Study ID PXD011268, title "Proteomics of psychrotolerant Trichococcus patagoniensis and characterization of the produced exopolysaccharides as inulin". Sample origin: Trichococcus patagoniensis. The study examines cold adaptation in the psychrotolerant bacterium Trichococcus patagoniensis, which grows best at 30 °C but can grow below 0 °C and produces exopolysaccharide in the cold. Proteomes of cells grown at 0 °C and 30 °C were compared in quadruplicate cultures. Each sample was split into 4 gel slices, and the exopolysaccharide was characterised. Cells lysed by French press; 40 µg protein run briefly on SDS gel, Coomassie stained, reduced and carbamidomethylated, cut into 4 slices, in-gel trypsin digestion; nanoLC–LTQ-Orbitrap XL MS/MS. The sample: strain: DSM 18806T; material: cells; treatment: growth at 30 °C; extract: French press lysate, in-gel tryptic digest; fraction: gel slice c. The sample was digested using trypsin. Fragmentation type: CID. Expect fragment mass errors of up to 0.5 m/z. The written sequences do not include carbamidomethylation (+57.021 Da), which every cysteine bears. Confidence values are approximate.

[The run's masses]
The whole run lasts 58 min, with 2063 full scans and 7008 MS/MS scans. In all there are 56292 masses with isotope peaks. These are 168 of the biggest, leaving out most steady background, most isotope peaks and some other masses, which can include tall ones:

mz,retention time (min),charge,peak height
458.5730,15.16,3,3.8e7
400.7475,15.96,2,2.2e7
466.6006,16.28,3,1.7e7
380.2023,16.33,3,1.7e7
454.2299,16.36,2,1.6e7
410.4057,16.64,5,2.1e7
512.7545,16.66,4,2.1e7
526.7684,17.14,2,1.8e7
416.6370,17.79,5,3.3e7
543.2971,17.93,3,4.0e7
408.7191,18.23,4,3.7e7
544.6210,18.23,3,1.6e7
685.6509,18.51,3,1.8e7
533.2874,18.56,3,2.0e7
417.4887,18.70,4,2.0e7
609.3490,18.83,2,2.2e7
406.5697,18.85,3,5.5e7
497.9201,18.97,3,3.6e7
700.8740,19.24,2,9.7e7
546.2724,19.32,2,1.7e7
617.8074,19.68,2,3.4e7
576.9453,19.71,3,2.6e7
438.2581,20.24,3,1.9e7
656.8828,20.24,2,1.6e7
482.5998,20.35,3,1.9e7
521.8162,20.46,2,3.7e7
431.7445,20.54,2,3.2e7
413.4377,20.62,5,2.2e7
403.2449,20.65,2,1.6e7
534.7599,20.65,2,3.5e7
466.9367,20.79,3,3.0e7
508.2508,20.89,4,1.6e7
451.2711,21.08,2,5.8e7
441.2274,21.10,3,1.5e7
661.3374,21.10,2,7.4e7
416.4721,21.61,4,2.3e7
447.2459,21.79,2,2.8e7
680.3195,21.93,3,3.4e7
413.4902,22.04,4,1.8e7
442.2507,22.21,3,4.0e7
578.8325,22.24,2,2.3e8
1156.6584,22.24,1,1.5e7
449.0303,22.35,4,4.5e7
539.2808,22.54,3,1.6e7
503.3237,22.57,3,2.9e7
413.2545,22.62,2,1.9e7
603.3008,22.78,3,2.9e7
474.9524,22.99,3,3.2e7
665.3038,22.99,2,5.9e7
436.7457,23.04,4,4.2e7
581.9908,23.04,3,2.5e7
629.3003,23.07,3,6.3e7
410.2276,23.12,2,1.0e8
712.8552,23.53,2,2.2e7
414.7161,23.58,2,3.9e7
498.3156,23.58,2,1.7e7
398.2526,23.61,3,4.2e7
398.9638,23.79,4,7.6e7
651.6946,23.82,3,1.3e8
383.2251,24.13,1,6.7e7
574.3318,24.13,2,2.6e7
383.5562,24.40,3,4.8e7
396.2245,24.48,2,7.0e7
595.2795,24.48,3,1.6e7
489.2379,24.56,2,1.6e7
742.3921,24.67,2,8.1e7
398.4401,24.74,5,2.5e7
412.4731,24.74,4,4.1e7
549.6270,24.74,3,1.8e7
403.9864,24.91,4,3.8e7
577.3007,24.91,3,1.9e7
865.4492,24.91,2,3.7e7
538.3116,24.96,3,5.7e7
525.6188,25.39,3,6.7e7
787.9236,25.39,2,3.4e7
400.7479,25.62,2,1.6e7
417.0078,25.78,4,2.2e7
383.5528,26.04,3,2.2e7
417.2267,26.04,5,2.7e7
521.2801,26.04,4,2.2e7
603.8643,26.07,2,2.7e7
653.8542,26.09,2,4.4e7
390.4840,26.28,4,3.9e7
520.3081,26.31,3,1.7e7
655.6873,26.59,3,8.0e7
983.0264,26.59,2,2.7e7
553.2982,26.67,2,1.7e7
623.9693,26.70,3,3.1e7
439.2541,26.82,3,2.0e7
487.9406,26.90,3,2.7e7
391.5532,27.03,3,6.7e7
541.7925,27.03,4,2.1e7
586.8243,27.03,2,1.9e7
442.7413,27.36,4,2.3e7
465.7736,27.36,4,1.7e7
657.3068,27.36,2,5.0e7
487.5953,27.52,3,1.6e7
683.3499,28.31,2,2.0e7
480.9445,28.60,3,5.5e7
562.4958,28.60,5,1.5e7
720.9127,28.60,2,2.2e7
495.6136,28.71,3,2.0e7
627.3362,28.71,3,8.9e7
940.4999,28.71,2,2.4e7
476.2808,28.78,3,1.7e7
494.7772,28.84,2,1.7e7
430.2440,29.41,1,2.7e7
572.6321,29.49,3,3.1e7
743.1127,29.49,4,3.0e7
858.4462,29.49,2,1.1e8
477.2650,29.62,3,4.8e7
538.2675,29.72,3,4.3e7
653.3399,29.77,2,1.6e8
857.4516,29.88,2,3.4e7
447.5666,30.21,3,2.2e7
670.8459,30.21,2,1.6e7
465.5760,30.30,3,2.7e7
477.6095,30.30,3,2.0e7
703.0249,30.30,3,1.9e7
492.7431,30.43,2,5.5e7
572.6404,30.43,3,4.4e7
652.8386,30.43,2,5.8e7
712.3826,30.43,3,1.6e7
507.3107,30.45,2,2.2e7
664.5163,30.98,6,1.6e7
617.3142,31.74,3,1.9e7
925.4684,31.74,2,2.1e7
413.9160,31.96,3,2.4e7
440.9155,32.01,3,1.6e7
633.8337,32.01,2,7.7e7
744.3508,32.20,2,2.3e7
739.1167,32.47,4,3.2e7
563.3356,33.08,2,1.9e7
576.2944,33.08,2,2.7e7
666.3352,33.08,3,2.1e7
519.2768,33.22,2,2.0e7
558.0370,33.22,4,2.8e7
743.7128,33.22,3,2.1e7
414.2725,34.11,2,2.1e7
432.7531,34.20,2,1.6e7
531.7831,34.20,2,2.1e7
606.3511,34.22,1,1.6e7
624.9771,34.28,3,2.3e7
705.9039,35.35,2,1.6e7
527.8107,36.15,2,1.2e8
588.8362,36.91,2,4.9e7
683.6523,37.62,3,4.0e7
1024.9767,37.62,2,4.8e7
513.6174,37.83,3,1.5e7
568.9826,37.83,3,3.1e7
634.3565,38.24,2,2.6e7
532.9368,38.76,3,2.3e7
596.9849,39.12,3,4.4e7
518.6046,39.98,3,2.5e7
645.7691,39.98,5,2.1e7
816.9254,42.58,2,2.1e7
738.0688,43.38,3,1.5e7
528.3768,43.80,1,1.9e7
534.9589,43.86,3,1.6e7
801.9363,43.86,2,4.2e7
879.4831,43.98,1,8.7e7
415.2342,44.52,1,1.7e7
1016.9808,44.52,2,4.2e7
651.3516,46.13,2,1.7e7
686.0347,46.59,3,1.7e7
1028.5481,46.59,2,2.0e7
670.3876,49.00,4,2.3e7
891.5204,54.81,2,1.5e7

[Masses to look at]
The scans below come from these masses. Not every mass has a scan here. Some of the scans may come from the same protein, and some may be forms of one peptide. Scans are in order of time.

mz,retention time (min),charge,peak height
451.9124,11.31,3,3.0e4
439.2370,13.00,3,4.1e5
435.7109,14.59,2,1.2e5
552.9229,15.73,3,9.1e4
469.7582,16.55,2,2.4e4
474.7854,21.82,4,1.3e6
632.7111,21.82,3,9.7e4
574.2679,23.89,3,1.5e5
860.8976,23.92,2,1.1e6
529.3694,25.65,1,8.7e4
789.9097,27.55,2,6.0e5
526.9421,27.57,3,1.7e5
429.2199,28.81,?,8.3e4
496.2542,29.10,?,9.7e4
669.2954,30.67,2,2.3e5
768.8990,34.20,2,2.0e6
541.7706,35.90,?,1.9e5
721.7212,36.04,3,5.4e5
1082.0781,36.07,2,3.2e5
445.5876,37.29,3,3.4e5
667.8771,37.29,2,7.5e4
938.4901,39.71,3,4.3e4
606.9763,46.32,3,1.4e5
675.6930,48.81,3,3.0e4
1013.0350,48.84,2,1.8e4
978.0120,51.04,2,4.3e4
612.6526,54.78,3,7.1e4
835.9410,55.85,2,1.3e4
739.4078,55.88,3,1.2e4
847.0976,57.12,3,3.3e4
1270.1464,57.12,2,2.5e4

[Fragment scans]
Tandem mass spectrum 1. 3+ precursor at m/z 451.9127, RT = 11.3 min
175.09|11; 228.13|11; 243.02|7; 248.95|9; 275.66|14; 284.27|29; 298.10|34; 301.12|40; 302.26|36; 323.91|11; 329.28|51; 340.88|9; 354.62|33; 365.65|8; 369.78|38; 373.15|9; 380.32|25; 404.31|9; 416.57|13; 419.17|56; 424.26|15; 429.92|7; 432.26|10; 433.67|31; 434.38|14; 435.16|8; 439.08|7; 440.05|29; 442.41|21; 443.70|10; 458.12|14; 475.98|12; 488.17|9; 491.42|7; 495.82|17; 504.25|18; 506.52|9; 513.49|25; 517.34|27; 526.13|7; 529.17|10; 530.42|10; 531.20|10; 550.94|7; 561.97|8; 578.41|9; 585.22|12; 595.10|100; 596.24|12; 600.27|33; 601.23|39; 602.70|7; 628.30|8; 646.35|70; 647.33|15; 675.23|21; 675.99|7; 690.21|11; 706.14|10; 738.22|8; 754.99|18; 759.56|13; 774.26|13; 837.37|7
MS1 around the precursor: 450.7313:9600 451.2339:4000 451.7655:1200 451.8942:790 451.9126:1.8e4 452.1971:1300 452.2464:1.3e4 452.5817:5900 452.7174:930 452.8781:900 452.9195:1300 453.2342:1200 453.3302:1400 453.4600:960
Call: RGDEHIELTKR (0.99)
From: DNA-binding response OmpR family regulator (C8U37_10722, A0A2T5ILF3)
Matched peaks: 175.09 (y1), 298.10 (b5^2+), 301.12 (a3), 323.91 (y5^2+), 329.28 (b3), 354.62 (b6^2+), 380.32 (y6^2+), 404.31 (y3), 419.17 (b7^2+), 458.12 (b4), 475.98 (b8^2+), 513.49 (y8^2+), 517.34 (y4), 526.13 (b9^2+), 595.10 (b5), 596.24 (b5 iso1), 628.30 (y5-H2O), 646.35 (y5), 647.33 (y5 iso1), 759.56 (y6), 837.37 (b7)

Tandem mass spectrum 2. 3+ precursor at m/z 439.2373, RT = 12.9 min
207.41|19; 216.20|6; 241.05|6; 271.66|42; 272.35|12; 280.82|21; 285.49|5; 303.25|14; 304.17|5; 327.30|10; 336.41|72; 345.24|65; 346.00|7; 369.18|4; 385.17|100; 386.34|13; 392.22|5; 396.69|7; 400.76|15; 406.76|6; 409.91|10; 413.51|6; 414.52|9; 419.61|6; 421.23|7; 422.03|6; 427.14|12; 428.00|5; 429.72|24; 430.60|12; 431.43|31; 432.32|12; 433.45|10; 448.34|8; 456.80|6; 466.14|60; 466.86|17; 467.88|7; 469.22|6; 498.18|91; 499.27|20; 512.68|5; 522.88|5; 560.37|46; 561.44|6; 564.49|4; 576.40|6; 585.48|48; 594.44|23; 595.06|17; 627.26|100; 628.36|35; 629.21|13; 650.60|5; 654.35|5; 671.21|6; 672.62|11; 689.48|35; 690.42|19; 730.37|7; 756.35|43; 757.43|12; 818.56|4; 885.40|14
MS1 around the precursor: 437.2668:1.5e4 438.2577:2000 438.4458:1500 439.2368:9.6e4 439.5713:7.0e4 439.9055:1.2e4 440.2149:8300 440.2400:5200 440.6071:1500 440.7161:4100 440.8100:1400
Call: RIDIEEEQRK (0.99)
From: DNA-binding response OmpR family regulator (C8U37_10722, A0A2T5ILF3)
Matched peaks: 216.20 (y3^2+), 280.82 (y4^2+), 303.25 (y2), 345.24 (y5^2+), 385.17 (b3), 386.34 (b3 iso1), 400.76 (y6-H2O^2+), 409.91 (y6^2+), 431.43 (y3), 432.32 (y3 iso1), 466.14 (y7^2+), 498.18 (b4), 499.27 (b4 iso1), 560.37 (y4), 561.44 (y4 iso1), 585.48 (b9^2+), 627.26 (b5), 628.36 (b5 iso1), 689.48 (y5), 690.42 (y5 iso1), 756.35 (b6), 757.43 (b6 iso1), 818.56 (y6), 885.40 (b7)

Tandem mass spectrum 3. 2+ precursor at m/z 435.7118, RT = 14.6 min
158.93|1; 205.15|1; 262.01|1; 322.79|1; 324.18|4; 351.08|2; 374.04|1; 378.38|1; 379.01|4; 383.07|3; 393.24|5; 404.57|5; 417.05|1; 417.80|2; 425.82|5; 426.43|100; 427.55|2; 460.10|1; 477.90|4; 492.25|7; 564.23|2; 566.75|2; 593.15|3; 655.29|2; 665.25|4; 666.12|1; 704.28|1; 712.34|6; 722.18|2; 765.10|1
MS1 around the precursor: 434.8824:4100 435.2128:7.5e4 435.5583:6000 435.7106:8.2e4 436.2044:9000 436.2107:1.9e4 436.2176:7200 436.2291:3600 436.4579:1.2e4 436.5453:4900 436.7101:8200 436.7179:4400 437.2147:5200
Call: GTGYVMRS (0.99)
From: DNA-binding response OmpR family regulator (C8U37_10722, A0A2T5ILF3)
Matched peaks: 351.08 (a4), 379.01 (b4), 383.07 (b7^2+), 393.24 (y3), 426.43 (parent-H2O^2+), 492.25 (y4), 712.34 (y6)

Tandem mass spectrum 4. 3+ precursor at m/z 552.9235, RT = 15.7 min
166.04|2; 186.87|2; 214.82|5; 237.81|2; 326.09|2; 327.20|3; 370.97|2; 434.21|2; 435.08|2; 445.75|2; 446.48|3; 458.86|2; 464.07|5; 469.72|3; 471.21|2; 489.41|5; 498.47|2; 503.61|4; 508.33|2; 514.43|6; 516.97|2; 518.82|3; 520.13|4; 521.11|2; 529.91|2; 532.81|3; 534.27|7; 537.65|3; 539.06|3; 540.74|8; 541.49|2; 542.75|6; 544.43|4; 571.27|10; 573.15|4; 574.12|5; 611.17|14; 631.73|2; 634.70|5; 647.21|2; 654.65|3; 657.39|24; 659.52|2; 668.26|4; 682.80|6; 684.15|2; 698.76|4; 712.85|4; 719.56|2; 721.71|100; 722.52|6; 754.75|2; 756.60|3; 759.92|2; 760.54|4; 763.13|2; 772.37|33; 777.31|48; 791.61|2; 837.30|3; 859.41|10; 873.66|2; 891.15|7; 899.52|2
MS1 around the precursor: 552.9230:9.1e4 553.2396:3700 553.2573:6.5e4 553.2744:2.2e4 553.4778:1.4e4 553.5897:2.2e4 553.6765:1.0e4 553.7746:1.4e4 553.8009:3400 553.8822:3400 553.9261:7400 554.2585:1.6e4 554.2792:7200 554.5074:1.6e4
Call: LTEGDYGTKEEMQR (0.99)
From: 1-(5-phosphoribosyl)-5-[(5-phosphoribosylamino)methylideneamino] imidazole-4-carboxamide isomerase (hisA, A0A2T5IDA0)
Matched peaks: 571.27 (y9^2+), 657.39 (y11^2+), 721.71 (y12^2+), 772.37 (y13^2+), 837.30 (b8)

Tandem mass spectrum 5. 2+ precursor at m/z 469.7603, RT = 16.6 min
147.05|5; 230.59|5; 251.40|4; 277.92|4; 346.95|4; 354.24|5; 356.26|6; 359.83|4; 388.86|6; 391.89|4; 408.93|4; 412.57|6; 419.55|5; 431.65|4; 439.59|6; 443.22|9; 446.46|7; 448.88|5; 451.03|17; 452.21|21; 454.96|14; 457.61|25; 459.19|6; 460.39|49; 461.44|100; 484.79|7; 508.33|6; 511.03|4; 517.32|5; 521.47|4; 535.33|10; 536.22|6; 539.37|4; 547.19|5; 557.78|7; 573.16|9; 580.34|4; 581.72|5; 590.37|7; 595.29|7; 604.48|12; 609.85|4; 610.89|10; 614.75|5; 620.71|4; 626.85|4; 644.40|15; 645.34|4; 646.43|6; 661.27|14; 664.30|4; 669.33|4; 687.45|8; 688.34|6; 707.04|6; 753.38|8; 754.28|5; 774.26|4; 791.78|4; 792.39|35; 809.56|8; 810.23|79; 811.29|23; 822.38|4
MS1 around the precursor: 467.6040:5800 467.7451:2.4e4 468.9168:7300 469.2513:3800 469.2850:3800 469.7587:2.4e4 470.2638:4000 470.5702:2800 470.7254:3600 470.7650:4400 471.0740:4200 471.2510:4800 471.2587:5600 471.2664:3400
Call: KGGTFVAMK (0.99)
From: Ribosomal RNA small subunit methyltransferase G (rsmG, A0A2T5IID8)
Matched peaks: 147.05 (y1), 460.39 (parent-H2O^2+), 590.37 (b6), 595.29 (y5), 644.40 (b7-NH3), 645.34 (b7-NH3 iso1), 661.27 (b7), 753.38 (y7), 754.28 (y7 iso1), 792.39 (b8), 810.23 (y8), 811.29 (y8 iso1)

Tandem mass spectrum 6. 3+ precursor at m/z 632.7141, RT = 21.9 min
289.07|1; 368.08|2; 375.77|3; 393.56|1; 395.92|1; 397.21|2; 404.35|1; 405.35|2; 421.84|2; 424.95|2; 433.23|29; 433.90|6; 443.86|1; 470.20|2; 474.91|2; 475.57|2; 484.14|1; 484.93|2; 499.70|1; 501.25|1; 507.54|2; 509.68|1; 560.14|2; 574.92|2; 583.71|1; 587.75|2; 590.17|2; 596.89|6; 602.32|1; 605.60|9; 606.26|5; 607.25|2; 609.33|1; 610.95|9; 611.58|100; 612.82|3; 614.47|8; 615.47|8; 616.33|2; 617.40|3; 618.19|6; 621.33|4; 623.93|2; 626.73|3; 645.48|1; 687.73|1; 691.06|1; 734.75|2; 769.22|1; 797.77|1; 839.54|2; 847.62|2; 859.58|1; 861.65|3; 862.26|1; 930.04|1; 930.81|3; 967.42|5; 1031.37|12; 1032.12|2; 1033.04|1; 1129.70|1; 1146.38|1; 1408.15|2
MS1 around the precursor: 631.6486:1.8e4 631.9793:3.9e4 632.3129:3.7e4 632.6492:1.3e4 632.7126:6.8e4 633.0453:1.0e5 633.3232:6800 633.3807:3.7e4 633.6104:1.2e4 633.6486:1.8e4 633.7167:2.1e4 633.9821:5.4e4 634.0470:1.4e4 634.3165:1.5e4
Call: RLRPVKDTPIIIM[+15.9949]TAR (0.90)
From: DNA-binding response OmpR family regulator (C8U37_10722, A0A2T5ILF3)
Matched peaks: 375.77 (b6^2+), 433.23 (b7^2+), 605.60 (b5-NH3), 626.73 (parent-H2O^3+), 1031.37 (y9)

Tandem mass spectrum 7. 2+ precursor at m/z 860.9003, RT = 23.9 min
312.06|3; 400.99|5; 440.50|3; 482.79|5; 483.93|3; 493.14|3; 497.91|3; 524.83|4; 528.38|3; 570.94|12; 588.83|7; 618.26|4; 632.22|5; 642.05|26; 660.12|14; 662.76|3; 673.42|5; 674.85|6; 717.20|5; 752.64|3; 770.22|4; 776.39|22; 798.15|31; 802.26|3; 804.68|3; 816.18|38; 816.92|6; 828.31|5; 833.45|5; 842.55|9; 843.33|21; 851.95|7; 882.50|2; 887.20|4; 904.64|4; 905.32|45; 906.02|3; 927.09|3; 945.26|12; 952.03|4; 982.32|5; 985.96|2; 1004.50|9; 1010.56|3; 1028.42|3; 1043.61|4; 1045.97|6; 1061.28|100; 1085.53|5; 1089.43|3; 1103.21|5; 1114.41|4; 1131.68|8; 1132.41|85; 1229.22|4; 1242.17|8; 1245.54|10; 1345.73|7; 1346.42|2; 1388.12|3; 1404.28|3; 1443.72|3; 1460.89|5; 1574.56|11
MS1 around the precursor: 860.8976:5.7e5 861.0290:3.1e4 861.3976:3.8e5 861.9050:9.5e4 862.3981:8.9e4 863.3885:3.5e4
Call: GSDDTIAGVETGNEDLK (0.99)
From: Putative hemin transport system permease protein HrtB (C8U37_1076, A0A2T5ILE9)
Matched peaks: 570.94 (b6-H2O), 618.26 (y5), 632.22 (a7), 642.05 (b7-H2O), 660.12 (b7), 717.20 (b8), 776.39 (y7), 798.15 (b9-H2O), 816.18 (b9), 887.20 (y8-H2O), 905.32 (y8), 945.26 (b10), 1004.50 (y9), 1028.42 (b11-H2O), 1061.28 (y10), 1103.21 (b12), 1114.41 (y11-H2O), 1132.41 (y11), 1245.54 (y12), 1574.56 (b16)

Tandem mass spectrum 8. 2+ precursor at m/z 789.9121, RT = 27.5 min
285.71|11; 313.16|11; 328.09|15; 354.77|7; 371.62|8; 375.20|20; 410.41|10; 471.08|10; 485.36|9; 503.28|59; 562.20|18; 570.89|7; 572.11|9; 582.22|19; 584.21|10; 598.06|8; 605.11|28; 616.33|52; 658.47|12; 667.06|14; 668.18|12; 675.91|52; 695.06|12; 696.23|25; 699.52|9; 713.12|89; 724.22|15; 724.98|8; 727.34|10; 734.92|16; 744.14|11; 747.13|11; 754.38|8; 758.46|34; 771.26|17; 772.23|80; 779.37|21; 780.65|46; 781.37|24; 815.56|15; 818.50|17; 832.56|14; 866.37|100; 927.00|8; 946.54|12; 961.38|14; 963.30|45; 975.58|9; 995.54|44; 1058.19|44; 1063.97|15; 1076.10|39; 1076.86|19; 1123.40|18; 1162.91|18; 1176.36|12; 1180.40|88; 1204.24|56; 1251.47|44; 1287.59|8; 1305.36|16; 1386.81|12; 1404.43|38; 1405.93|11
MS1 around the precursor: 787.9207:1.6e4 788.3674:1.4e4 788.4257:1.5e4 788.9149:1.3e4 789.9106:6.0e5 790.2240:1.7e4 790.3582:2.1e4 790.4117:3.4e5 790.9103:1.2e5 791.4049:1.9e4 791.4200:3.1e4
Call: IDVAGQESYIQTVR (0.99)
From: DNA-binding response OmpR family regulator (C8U37_10722, A0A2T5ILF3)
Matched peaks: 328.09 (b3), 375.20 (y3), 503.28 (y4), 562.20 (y9^2+), 584.21 (b6), 616.33 (y5), 675.91 (y12^2+), 696.23 (b7-NH3), 713.12 (b7), 779.37 (y6), 780.65 (parent-H2O^2+), 866.37 (y7), 963.30 (b9), 995.54 (y8), 1123.40 (y9), 1180.40 (y10), 1204.24 (b11), 1251.47 (y11), 1287.59 (b12-H2O), 1305.36 (b12), 1404.43 (b13)

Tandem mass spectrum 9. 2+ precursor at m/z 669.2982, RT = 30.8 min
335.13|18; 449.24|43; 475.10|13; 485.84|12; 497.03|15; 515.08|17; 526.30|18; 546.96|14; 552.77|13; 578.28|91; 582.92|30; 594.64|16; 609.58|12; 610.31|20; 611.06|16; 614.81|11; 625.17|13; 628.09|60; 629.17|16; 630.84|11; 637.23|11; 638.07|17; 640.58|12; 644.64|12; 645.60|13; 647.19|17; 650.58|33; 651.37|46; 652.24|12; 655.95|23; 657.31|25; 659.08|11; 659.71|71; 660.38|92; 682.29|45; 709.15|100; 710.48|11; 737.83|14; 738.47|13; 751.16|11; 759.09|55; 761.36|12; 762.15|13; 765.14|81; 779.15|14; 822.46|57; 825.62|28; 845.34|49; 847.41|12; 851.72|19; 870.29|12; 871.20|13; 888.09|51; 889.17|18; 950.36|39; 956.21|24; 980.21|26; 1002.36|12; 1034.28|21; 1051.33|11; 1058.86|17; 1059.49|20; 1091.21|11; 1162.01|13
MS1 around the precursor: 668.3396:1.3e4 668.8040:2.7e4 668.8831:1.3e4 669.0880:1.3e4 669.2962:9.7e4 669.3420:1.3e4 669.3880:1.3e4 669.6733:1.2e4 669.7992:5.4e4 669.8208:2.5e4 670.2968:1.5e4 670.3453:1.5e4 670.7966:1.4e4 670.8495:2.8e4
Call: FMTLYGGGEPHE (0.90)
From: ABC-2 type transport system ATP-binding protein (C8U37_111100, A0A2T5IJL6)
Matched peaks: 625.17 (y6), 660.38 (parent-H2O^2+), 682.29 (y7), 845.34 (y8), 1059.49 (y10)

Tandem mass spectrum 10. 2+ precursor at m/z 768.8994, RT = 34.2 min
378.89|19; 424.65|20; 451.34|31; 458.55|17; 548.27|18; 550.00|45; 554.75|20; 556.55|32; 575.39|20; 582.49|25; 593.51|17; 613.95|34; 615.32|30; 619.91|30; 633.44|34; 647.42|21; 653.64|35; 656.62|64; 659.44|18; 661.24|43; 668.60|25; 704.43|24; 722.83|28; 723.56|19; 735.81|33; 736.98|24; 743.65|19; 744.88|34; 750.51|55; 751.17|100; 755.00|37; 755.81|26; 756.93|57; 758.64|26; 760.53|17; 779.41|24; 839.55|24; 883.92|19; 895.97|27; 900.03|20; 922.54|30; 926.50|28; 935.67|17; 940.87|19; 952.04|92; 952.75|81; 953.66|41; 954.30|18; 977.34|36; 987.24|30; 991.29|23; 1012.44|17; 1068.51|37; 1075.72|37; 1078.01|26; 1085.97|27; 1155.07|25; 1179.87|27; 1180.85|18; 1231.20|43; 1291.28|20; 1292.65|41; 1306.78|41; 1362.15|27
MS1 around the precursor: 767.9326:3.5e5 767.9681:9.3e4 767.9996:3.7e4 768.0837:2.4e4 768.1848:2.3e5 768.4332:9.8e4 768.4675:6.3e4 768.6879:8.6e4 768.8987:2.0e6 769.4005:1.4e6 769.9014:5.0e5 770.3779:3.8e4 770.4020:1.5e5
Call: no reliable match

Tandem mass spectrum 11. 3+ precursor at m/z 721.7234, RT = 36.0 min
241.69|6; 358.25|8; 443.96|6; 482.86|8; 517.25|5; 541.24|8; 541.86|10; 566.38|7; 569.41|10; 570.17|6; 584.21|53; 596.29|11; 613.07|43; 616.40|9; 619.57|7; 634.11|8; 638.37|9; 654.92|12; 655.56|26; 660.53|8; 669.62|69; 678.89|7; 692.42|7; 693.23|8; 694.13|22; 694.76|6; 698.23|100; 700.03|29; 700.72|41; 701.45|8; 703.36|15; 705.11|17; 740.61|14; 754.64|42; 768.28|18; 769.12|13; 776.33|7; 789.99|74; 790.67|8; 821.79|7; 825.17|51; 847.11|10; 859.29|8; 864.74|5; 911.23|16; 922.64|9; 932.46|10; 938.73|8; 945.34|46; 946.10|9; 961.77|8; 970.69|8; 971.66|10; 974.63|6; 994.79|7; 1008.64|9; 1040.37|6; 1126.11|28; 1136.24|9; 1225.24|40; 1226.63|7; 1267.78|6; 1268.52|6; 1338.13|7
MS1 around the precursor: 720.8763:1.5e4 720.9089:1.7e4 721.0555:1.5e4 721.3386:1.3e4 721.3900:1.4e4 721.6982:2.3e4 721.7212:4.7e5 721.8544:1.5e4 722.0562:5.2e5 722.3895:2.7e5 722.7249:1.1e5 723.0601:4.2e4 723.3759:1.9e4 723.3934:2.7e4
Call: GAINDVNANDAAVIGIAPNVVR (0.99)
From: Putative hemin transport system permease protein HrtB (C8U37_1076, A0A2T5ILE9)
Matched peaks: 241.69 (b3), 584.21 (y5), 613.07 (b13^2+), 654.92 (y6), 660.53 (b14-H2O^2+), 669.62 (b14^2+), 698.23 (b15^2+), 705.11 (y14^2+), 740.61 (y15^2+), 754.64 (b16^2+), 768.28 (y7), 789.99 (b17^2+), 825.17 (y8), 847.11 (y17^2+), 945.34 (b20^2+), 961.77 (y19^2+), 994.79 (b21^2+), 1126.11 (b12), 1225.24 (b13)

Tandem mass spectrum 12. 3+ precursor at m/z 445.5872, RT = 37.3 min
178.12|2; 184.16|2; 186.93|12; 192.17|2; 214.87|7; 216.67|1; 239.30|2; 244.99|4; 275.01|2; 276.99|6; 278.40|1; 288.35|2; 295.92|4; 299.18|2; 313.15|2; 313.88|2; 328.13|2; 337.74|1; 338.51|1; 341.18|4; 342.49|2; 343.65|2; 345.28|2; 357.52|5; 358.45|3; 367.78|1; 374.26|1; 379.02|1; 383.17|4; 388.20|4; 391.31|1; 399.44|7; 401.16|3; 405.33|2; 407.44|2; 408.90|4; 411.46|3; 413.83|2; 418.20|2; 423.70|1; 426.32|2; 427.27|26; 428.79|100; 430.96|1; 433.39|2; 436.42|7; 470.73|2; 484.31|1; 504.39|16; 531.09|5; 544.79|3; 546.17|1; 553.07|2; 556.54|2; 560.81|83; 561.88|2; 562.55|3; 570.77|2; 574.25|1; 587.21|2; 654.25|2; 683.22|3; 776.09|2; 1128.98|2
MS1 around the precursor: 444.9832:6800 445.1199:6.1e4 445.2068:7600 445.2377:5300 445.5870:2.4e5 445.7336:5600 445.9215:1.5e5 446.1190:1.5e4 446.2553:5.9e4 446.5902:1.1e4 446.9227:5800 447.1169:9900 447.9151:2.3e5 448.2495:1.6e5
Call: DVLLNKVWGYK (0.95)
From: DNA-binding response OmpR family regulator (C8U37_10722, A0A2T5ILF3)
Matched peaks: 186.93 (a2), 328.13 (b3), 504.39 (y8^2+ or b9-H2O^2+), 560.81 (y9^2+), 683.22 (b6)

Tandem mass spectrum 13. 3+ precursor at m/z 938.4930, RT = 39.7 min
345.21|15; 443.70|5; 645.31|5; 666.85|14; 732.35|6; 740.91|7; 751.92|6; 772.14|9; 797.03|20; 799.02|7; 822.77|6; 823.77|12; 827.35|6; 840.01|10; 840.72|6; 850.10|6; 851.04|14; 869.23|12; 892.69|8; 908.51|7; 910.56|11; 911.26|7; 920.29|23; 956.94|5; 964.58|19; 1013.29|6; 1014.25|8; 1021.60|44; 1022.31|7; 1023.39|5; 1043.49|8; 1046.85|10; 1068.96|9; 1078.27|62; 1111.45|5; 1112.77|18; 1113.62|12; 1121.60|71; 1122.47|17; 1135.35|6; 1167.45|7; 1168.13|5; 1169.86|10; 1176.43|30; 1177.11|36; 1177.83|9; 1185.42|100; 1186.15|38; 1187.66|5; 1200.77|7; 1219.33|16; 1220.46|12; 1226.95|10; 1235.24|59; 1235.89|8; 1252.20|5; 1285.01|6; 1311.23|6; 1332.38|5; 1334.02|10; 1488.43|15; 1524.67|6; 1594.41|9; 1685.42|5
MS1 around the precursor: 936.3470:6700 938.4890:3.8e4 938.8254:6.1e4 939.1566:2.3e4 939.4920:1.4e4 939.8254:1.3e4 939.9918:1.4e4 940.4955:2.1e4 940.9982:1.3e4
Call: MNVVQSLNQNALLVNDAGKECIVVGK (0.90)
From: BglG family transcriptional antiterminator (C8U37_110105, A0A2T5IK47)
Matched peaks: 345.21 (b3), 645.31 (y12^2+), 799.02 (y15-H2O^2+), 823.77 (y23^3+), 964.58 (y18^2+), 1021.60 (y19^2+), 1043.49 (y10-NH3), 1078.27 (y20^2+), 1111.45 (b10-NH3), 1112.77 (y21-H2O^2+), 1121.60 (y21^2+), 1177.11 (y22-H2O^2+ or y22-NH3^2+), 1185.42 (y22^2+), 1235.24 (y23^2+), 1285.01 (y24^2+), 1334.02 (b25^2+), 1524.67 (b14)

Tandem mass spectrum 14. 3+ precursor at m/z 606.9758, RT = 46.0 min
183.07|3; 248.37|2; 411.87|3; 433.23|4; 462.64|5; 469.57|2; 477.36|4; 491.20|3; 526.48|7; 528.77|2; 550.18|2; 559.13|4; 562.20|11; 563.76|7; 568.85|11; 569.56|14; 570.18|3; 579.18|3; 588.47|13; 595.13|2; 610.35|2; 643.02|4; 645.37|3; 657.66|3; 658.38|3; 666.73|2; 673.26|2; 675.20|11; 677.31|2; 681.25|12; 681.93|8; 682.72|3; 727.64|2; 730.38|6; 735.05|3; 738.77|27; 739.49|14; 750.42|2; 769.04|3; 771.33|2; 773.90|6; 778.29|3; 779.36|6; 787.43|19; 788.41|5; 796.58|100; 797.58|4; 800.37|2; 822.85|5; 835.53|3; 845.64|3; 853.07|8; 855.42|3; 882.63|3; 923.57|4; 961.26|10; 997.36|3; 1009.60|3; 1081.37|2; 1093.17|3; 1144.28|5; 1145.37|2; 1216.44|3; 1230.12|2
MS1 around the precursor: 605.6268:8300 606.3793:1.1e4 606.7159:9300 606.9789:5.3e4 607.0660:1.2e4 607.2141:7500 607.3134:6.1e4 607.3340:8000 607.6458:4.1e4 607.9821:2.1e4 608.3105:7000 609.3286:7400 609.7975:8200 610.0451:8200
Call: GGIDDFYKTFLEASKK (0.90)
From: phosphomevalonate kinase (C8U37_10525, A0A2T5IMT7)
Matched peaks: 433.23 (y4), 562.20 (y5), 568.85 (y14^3+), 675.20 (y6), 681.25 (y11^2+), 738.77 (y12^2+), 787.43 (y13-H2O^2+), 796.58 (y13^2+), 853.07 (y14^2+), 923.57 (y8), 997.36 (b9)

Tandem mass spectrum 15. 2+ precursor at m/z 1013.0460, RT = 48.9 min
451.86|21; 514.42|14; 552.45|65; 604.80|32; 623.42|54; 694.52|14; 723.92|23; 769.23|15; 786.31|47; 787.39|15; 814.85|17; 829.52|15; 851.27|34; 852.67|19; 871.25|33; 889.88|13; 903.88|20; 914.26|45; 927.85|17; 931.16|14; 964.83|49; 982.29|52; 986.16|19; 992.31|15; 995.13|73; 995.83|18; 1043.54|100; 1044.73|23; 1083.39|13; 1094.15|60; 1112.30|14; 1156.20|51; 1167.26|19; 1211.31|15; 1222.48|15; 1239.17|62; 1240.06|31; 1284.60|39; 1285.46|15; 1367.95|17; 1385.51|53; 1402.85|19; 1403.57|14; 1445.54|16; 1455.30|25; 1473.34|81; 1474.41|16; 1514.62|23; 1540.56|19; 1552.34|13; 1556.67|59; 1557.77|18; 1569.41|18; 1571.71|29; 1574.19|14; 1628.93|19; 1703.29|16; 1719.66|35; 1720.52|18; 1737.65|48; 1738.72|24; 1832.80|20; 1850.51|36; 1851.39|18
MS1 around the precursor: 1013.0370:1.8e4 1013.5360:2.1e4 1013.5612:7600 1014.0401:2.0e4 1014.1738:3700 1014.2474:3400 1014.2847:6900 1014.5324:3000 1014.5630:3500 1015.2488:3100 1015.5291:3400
Call: GILLNETQLEQYATYLR (0.99)
From: Ribosomal RNA small subunit methyltransferase G (rsmG, A0A2T5IID8)
Matched peaks: 623.42 (y5), 769.23 (y6-NH3), 786.31 (y6), 787.39 (y6 iso1), 814.85 (y13^2+), 851.27 (b8-H2O), 871.25 (y14^2+), 914.26 (y7), 927.85 (y15^2+), 982.29 (b9), 1043.54 (y8), 1044.73 (y8 iso1), 1083.39 (a10), 1156.20 (y9), 1222.48 (b11-NH3), 1284.60 (y10), 1285.46 (y10 iso1), 1385.51 (y11), 1445.54 (a13), 1473.34 (b13), 1474.41 (b13 iso1), 1514.62 (y12), 1556.67 (b14-H2O), 1557.77 (b14-H2O iso1), 1719.66 (b15-H2O), 1720.52 (b15-H2O iso1), 1737.65 (b15), 1738.72 (b15 iso1), 1832.80 (b16-H2O), 1850.51 (b16), 1851.39 (b16 iso1)

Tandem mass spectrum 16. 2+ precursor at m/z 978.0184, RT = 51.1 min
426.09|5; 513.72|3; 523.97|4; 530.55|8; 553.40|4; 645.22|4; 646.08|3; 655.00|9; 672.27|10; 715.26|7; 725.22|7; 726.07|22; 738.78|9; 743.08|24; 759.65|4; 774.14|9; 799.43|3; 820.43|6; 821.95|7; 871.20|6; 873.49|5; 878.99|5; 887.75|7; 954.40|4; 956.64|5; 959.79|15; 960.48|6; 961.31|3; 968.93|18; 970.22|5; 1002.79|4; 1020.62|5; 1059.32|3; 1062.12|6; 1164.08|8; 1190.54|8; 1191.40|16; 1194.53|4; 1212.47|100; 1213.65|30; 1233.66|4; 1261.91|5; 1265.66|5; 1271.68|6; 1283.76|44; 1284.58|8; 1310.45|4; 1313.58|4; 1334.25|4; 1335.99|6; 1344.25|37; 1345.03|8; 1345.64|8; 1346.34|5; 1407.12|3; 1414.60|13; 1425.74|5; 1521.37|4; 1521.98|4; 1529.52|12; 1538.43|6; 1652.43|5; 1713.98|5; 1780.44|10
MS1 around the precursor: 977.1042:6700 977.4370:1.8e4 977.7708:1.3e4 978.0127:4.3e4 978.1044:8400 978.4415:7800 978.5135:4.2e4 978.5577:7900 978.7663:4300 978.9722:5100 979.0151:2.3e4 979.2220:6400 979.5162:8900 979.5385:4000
Call: QILADMAPLDLEDIEIR (0.99)
From: ABC-2 type transport system ATP-binding protein (C8U37_111100, A0A2T5IJL6)
Matched peaks: 426.09 (b4), 523.97 (b5-NH3), 645.22 (y5), 655.00 (b6-NH3), 672.27 (b6), 715.26 (a7), 725.22 (b7-H2O), 726.07 (b7-NH3), 743.08 (b7), 774.14 (y6), 968.93 (parent-H2O^2+), 1194.53 (y10-H2O), 1212.47 (y10), 1213.65 (y10 iso1), 1265.66 (y11-H2O), 1283.76 (y11), 1284.58 (y11 iso1), 1310.45 (b12), 1414.60 (y12), 1529.52 (y13), 1538.43 (b14)

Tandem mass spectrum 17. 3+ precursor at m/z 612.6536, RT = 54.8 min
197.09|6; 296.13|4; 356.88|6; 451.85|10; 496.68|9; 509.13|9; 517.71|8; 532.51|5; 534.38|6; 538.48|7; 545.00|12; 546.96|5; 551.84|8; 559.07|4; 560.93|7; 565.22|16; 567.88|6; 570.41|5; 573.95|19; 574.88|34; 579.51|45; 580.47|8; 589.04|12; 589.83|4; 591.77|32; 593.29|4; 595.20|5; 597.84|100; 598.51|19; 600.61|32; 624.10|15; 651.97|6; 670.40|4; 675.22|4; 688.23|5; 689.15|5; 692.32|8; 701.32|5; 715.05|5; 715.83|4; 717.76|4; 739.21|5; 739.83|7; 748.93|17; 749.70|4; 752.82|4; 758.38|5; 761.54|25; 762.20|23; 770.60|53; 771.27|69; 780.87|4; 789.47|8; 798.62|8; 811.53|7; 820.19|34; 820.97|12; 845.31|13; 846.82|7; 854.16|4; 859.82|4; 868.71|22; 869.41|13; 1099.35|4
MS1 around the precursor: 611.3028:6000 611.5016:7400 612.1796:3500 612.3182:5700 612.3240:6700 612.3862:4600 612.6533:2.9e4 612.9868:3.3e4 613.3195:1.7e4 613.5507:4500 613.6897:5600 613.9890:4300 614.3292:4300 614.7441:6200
Call: unknown

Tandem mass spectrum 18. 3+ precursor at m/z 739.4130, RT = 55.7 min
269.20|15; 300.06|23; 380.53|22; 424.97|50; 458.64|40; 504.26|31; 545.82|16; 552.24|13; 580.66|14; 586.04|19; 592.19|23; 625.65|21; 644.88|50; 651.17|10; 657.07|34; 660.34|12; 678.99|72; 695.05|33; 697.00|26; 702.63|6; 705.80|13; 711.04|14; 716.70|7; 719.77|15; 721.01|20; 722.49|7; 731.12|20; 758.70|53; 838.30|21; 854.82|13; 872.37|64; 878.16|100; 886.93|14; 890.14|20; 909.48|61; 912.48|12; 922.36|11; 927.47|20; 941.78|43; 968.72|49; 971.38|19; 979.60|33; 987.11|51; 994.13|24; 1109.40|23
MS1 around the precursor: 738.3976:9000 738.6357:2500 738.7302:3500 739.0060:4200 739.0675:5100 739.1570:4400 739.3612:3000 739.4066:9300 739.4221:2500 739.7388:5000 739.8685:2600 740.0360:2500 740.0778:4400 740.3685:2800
Call: no confident match

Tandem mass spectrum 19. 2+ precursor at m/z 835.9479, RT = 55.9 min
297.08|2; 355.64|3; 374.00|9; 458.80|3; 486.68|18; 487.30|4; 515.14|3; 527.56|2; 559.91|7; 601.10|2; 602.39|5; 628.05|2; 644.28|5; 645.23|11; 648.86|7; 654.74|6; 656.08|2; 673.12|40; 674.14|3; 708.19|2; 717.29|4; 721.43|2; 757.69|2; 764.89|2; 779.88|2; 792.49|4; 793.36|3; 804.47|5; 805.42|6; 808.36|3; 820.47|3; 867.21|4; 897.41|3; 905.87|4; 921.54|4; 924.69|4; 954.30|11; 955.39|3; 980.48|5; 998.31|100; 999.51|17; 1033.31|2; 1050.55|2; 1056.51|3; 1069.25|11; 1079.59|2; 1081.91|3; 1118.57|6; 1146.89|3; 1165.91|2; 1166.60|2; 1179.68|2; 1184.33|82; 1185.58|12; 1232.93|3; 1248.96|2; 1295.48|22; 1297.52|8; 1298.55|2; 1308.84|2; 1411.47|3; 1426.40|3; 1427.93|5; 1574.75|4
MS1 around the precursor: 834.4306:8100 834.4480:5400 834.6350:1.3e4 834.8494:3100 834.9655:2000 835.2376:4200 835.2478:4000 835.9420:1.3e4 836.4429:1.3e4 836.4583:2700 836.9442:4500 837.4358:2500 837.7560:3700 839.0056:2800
Call: MIEIWPAIDLIDNK (0.99)
From: 1-(5-phosphoribosyl)-5-[(5-phosphoribosylamino)methylideneamino] imidazole-4-carboxamide isomerase (hisA, A0A2T5IDA0)
Matched peaks: 374.00 (b3), 645.23 (a5), 656.08 (b5-NH3), 673.12 (b5), 674.14 (b5 iso1), 717.29 (y6), 954.30 (b8), 955.39 (b8 iso1), 980.48 (y9-H2O), 998.31 (y9), 999.51 (y9 iso1), 1069.25 (b9), 1184.33 (y10), 1295.48 (b11), 1297.52 (y11), 1298.55 (y11 iso1)

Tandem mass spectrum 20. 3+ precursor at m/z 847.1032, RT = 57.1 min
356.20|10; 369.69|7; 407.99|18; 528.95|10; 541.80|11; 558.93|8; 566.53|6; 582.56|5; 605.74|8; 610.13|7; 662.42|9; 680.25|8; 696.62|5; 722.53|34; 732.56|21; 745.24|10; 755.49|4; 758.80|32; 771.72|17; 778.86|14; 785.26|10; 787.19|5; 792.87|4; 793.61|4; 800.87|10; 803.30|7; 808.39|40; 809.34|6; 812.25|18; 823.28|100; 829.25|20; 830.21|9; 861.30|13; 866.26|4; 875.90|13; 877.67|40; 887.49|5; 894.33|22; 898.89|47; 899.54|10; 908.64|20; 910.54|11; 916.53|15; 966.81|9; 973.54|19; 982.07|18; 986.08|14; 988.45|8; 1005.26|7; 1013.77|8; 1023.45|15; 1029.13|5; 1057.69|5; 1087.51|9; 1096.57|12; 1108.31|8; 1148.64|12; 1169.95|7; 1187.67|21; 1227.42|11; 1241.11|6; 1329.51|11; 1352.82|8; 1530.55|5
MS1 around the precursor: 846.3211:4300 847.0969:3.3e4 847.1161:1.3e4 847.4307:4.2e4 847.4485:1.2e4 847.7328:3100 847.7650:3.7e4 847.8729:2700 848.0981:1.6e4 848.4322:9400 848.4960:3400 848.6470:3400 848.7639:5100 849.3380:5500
Call: INTTFFGIEPDQFLMPEIIEGK (0.90)
From: Putative hemin transport system permease protein HrtB (C8U37_1076, A0A2T5ILE9)
Matched peaks: 758.80 (y13^2+), 785.26 (y7), 803.30 (b14-H2O^2+), 812.25 (b14^2+), 823.28 (y14^2+), 877.67 (b15^2+), 894.33 (b8), 899.54 (y16-H2O^2+ or y8-NH3), 908.64 (y16^2+), 916.53 (y8), 982.07 (y17^2+ or b17-H2O^2+), 1023.45 (b9)

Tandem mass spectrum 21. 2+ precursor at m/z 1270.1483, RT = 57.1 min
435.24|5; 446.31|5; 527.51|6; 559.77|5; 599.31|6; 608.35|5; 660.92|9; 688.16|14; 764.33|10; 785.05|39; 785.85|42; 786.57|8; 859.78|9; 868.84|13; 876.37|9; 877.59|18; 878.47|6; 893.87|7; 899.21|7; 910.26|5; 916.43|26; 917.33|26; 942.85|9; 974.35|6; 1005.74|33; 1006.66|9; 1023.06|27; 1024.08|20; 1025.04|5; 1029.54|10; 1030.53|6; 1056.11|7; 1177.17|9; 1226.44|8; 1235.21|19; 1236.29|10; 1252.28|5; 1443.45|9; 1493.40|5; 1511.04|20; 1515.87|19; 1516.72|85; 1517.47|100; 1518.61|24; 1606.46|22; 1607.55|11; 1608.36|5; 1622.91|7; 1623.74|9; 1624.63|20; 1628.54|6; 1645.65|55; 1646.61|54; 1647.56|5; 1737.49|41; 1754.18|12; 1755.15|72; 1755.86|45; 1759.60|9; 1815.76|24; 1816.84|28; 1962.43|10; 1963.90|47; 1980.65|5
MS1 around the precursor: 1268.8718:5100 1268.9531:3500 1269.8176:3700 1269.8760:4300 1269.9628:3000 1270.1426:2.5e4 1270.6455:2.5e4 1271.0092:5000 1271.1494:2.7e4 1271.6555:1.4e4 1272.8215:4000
Call: INTTFFGIEPDQFLMPEIIEGK (0.90)
From: Putative hemin transport system permease protein HrtB (C8U37_1076, A0A2T5ILE9)
Matched peaks: 446.31 (y4), 688.16 (y6), 764.33 (b7-NH3), 785.05 (y7), 876.37 (b8-H2O), 916.43 (y8), 1029.54 (y9), 1030.53 (y9 iso1), 1235.21 (b11), 1236.29 (b11 iso1), 1493.40 (b13-NH3), 1516.72 (y13), 1623.74 (b14), 1628.54 (y14-NH3), 1645.65 (y14), 1646.61 (y14 iso1), 1815.76 (y16), 1816.84 (y16 iso1), 1980.65 (b17)

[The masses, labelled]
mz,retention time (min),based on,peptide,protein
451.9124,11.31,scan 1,RGDEHIELTKR,DNA-binding response OmpR family regulator (A0A2T5ILF3)
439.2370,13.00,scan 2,RIDIEEEQRK,DNA-binding response OmpR family regulator (A0A2T5ILF3)
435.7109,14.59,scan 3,GTGYVMRS,DNA-binding response OmpR family regulator (A0A2T5ILF3)
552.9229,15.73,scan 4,LTEGDYGTKEEMQR,hisA
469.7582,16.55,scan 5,KGGTFVAMK,rsmG
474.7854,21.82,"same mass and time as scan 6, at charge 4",RLRPVKDTPIIIM[+15.9949]TAR,DNA-binding response OmpR family regulator (A0A2T5ILF3)
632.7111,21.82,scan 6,RLRPVKDTPIIIM[+15.9949]TAR,DNA-binding response OmpR family regulator (A0A2T5ILF3)
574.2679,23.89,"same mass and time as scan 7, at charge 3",GSDDTIAGVETGNEDLK,Putative hemin transport system permease protein HrtB (A0A2T5ILE9)
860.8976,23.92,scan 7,GSDDTIAGVETGNEDLK,Putative hemin transport system permease protein HrtB (A0A2T5ILE9)
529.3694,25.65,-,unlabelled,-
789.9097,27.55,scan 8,IDVAGQESYIQTVR,DNA-binding response OmpR family regulator (A0A2T5ILF3)
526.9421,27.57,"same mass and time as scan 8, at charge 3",IDVAGQESYIQTVR,DNA-binding response OmpR family regulator (A0A2T5ILF3)
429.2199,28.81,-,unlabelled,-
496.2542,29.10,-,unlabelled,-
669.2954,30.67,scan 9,FMTLYGGGEPHE,ABC-2 type transport system ATP-binding protein (A0A2T5IJL6)
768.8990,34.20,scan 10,unlabelled,-
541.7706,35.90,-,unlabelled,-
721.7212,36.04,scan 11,GAINDVNANDAAVIGIAPNVVR,Putative hemin transport system permease protein HrtB (A0A2T5ILE9)
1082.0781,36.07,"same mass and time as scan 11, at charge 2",GAINDVNANDAAVIGIAPNVVR,Putative hemin transport system permease protein HrtB (A0A2T5ILE9)
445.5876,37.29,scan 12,DVLLNKVWGYK,DNA-binding response OmpR family regulator (A0A2T5ILF3)
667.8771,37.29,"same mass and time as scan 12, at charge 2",DVLLNKVWGYK,DNA-binding response OmpR family regulator (A0A2T5ILF3)
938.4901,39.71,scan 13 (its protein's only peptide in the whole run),MNVVQSLNQNALLVNDAGKECIVVGK,BglG family transcriptional antiterminator (A0A2T5IK47) (rests on one peptide)
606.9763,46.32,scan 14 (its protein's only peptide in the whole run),GGIDDFYKTFLEASKK,phosphomevalonate kinase (A0A2T5IMT7) (rests on one peptide)
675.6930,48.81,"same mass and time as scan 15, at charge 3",GILLNETQLEQYATYLR,rsmG
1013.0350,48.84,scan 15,GILLNETQLEQYATYLR,rsmG
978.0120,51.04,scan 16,QILADMAPLDLEDIEIR,ABC-2 type transport system ATP-binding protein (A0A2T5IJL6)
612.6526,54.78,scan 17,unlabelled,-
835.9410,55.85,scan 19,MIEIWPAIDLIDNK,hisA
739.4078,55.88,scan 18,unlabelled,-
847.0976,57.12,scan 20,INTTFFGIEPDQFLMPEIIEGK,Putative hemin transport system permease protein HrtB (A0A2T5ILE9)
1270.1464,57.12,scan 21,INTTFFGIEPDQFLMPEIIEGK,Putative hemin transport system permease protein HrtB (A0A2T5ILE9)

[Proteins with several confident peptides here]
- Scans 1, 2, 3, 6, 8 and 12: 6 peptides of DNA-binding response OmpR family regulator (C8U37_10722, A0A2T5ILF3). These scans cover residues 71-86, 123-132, 154-164, 183-193 and 212-233 of its 233 residues.
- Scans 4 and 19: 2 peptides of 1-(5-phosphoribosyl)-5-[(5-phosphoribosylamino)methylideneamino] imidazole-4-carboxamide isomerase (hisA, A0A2T5IDA0). These scans cover residues 1-14 and 18-31 of its 234 residues.
- Scans 5 and 15: 2 peptides of Ribosomal RNA small subunit methyltransferase G (rsmG, A0A2T5IID8). These scans cover residues 14-30 and 166-174 of its 238 residues.
- Scans 7, 11, 20 and 21: 3 peptides of Putative hemin transport system permease protein HrtB (C8U37_1076, A0A2T5ILE9). These scans cover residues 73-94, 105-126 and 208-224 of its 363 residues.
- Scans 9 and 16: 2 peptides of ABC-2 type transport system ATP-binding protein (C8U37_111100, A0A2T5IJL6). These scans cover residues 261-277 and 285-296 of its 296 residues.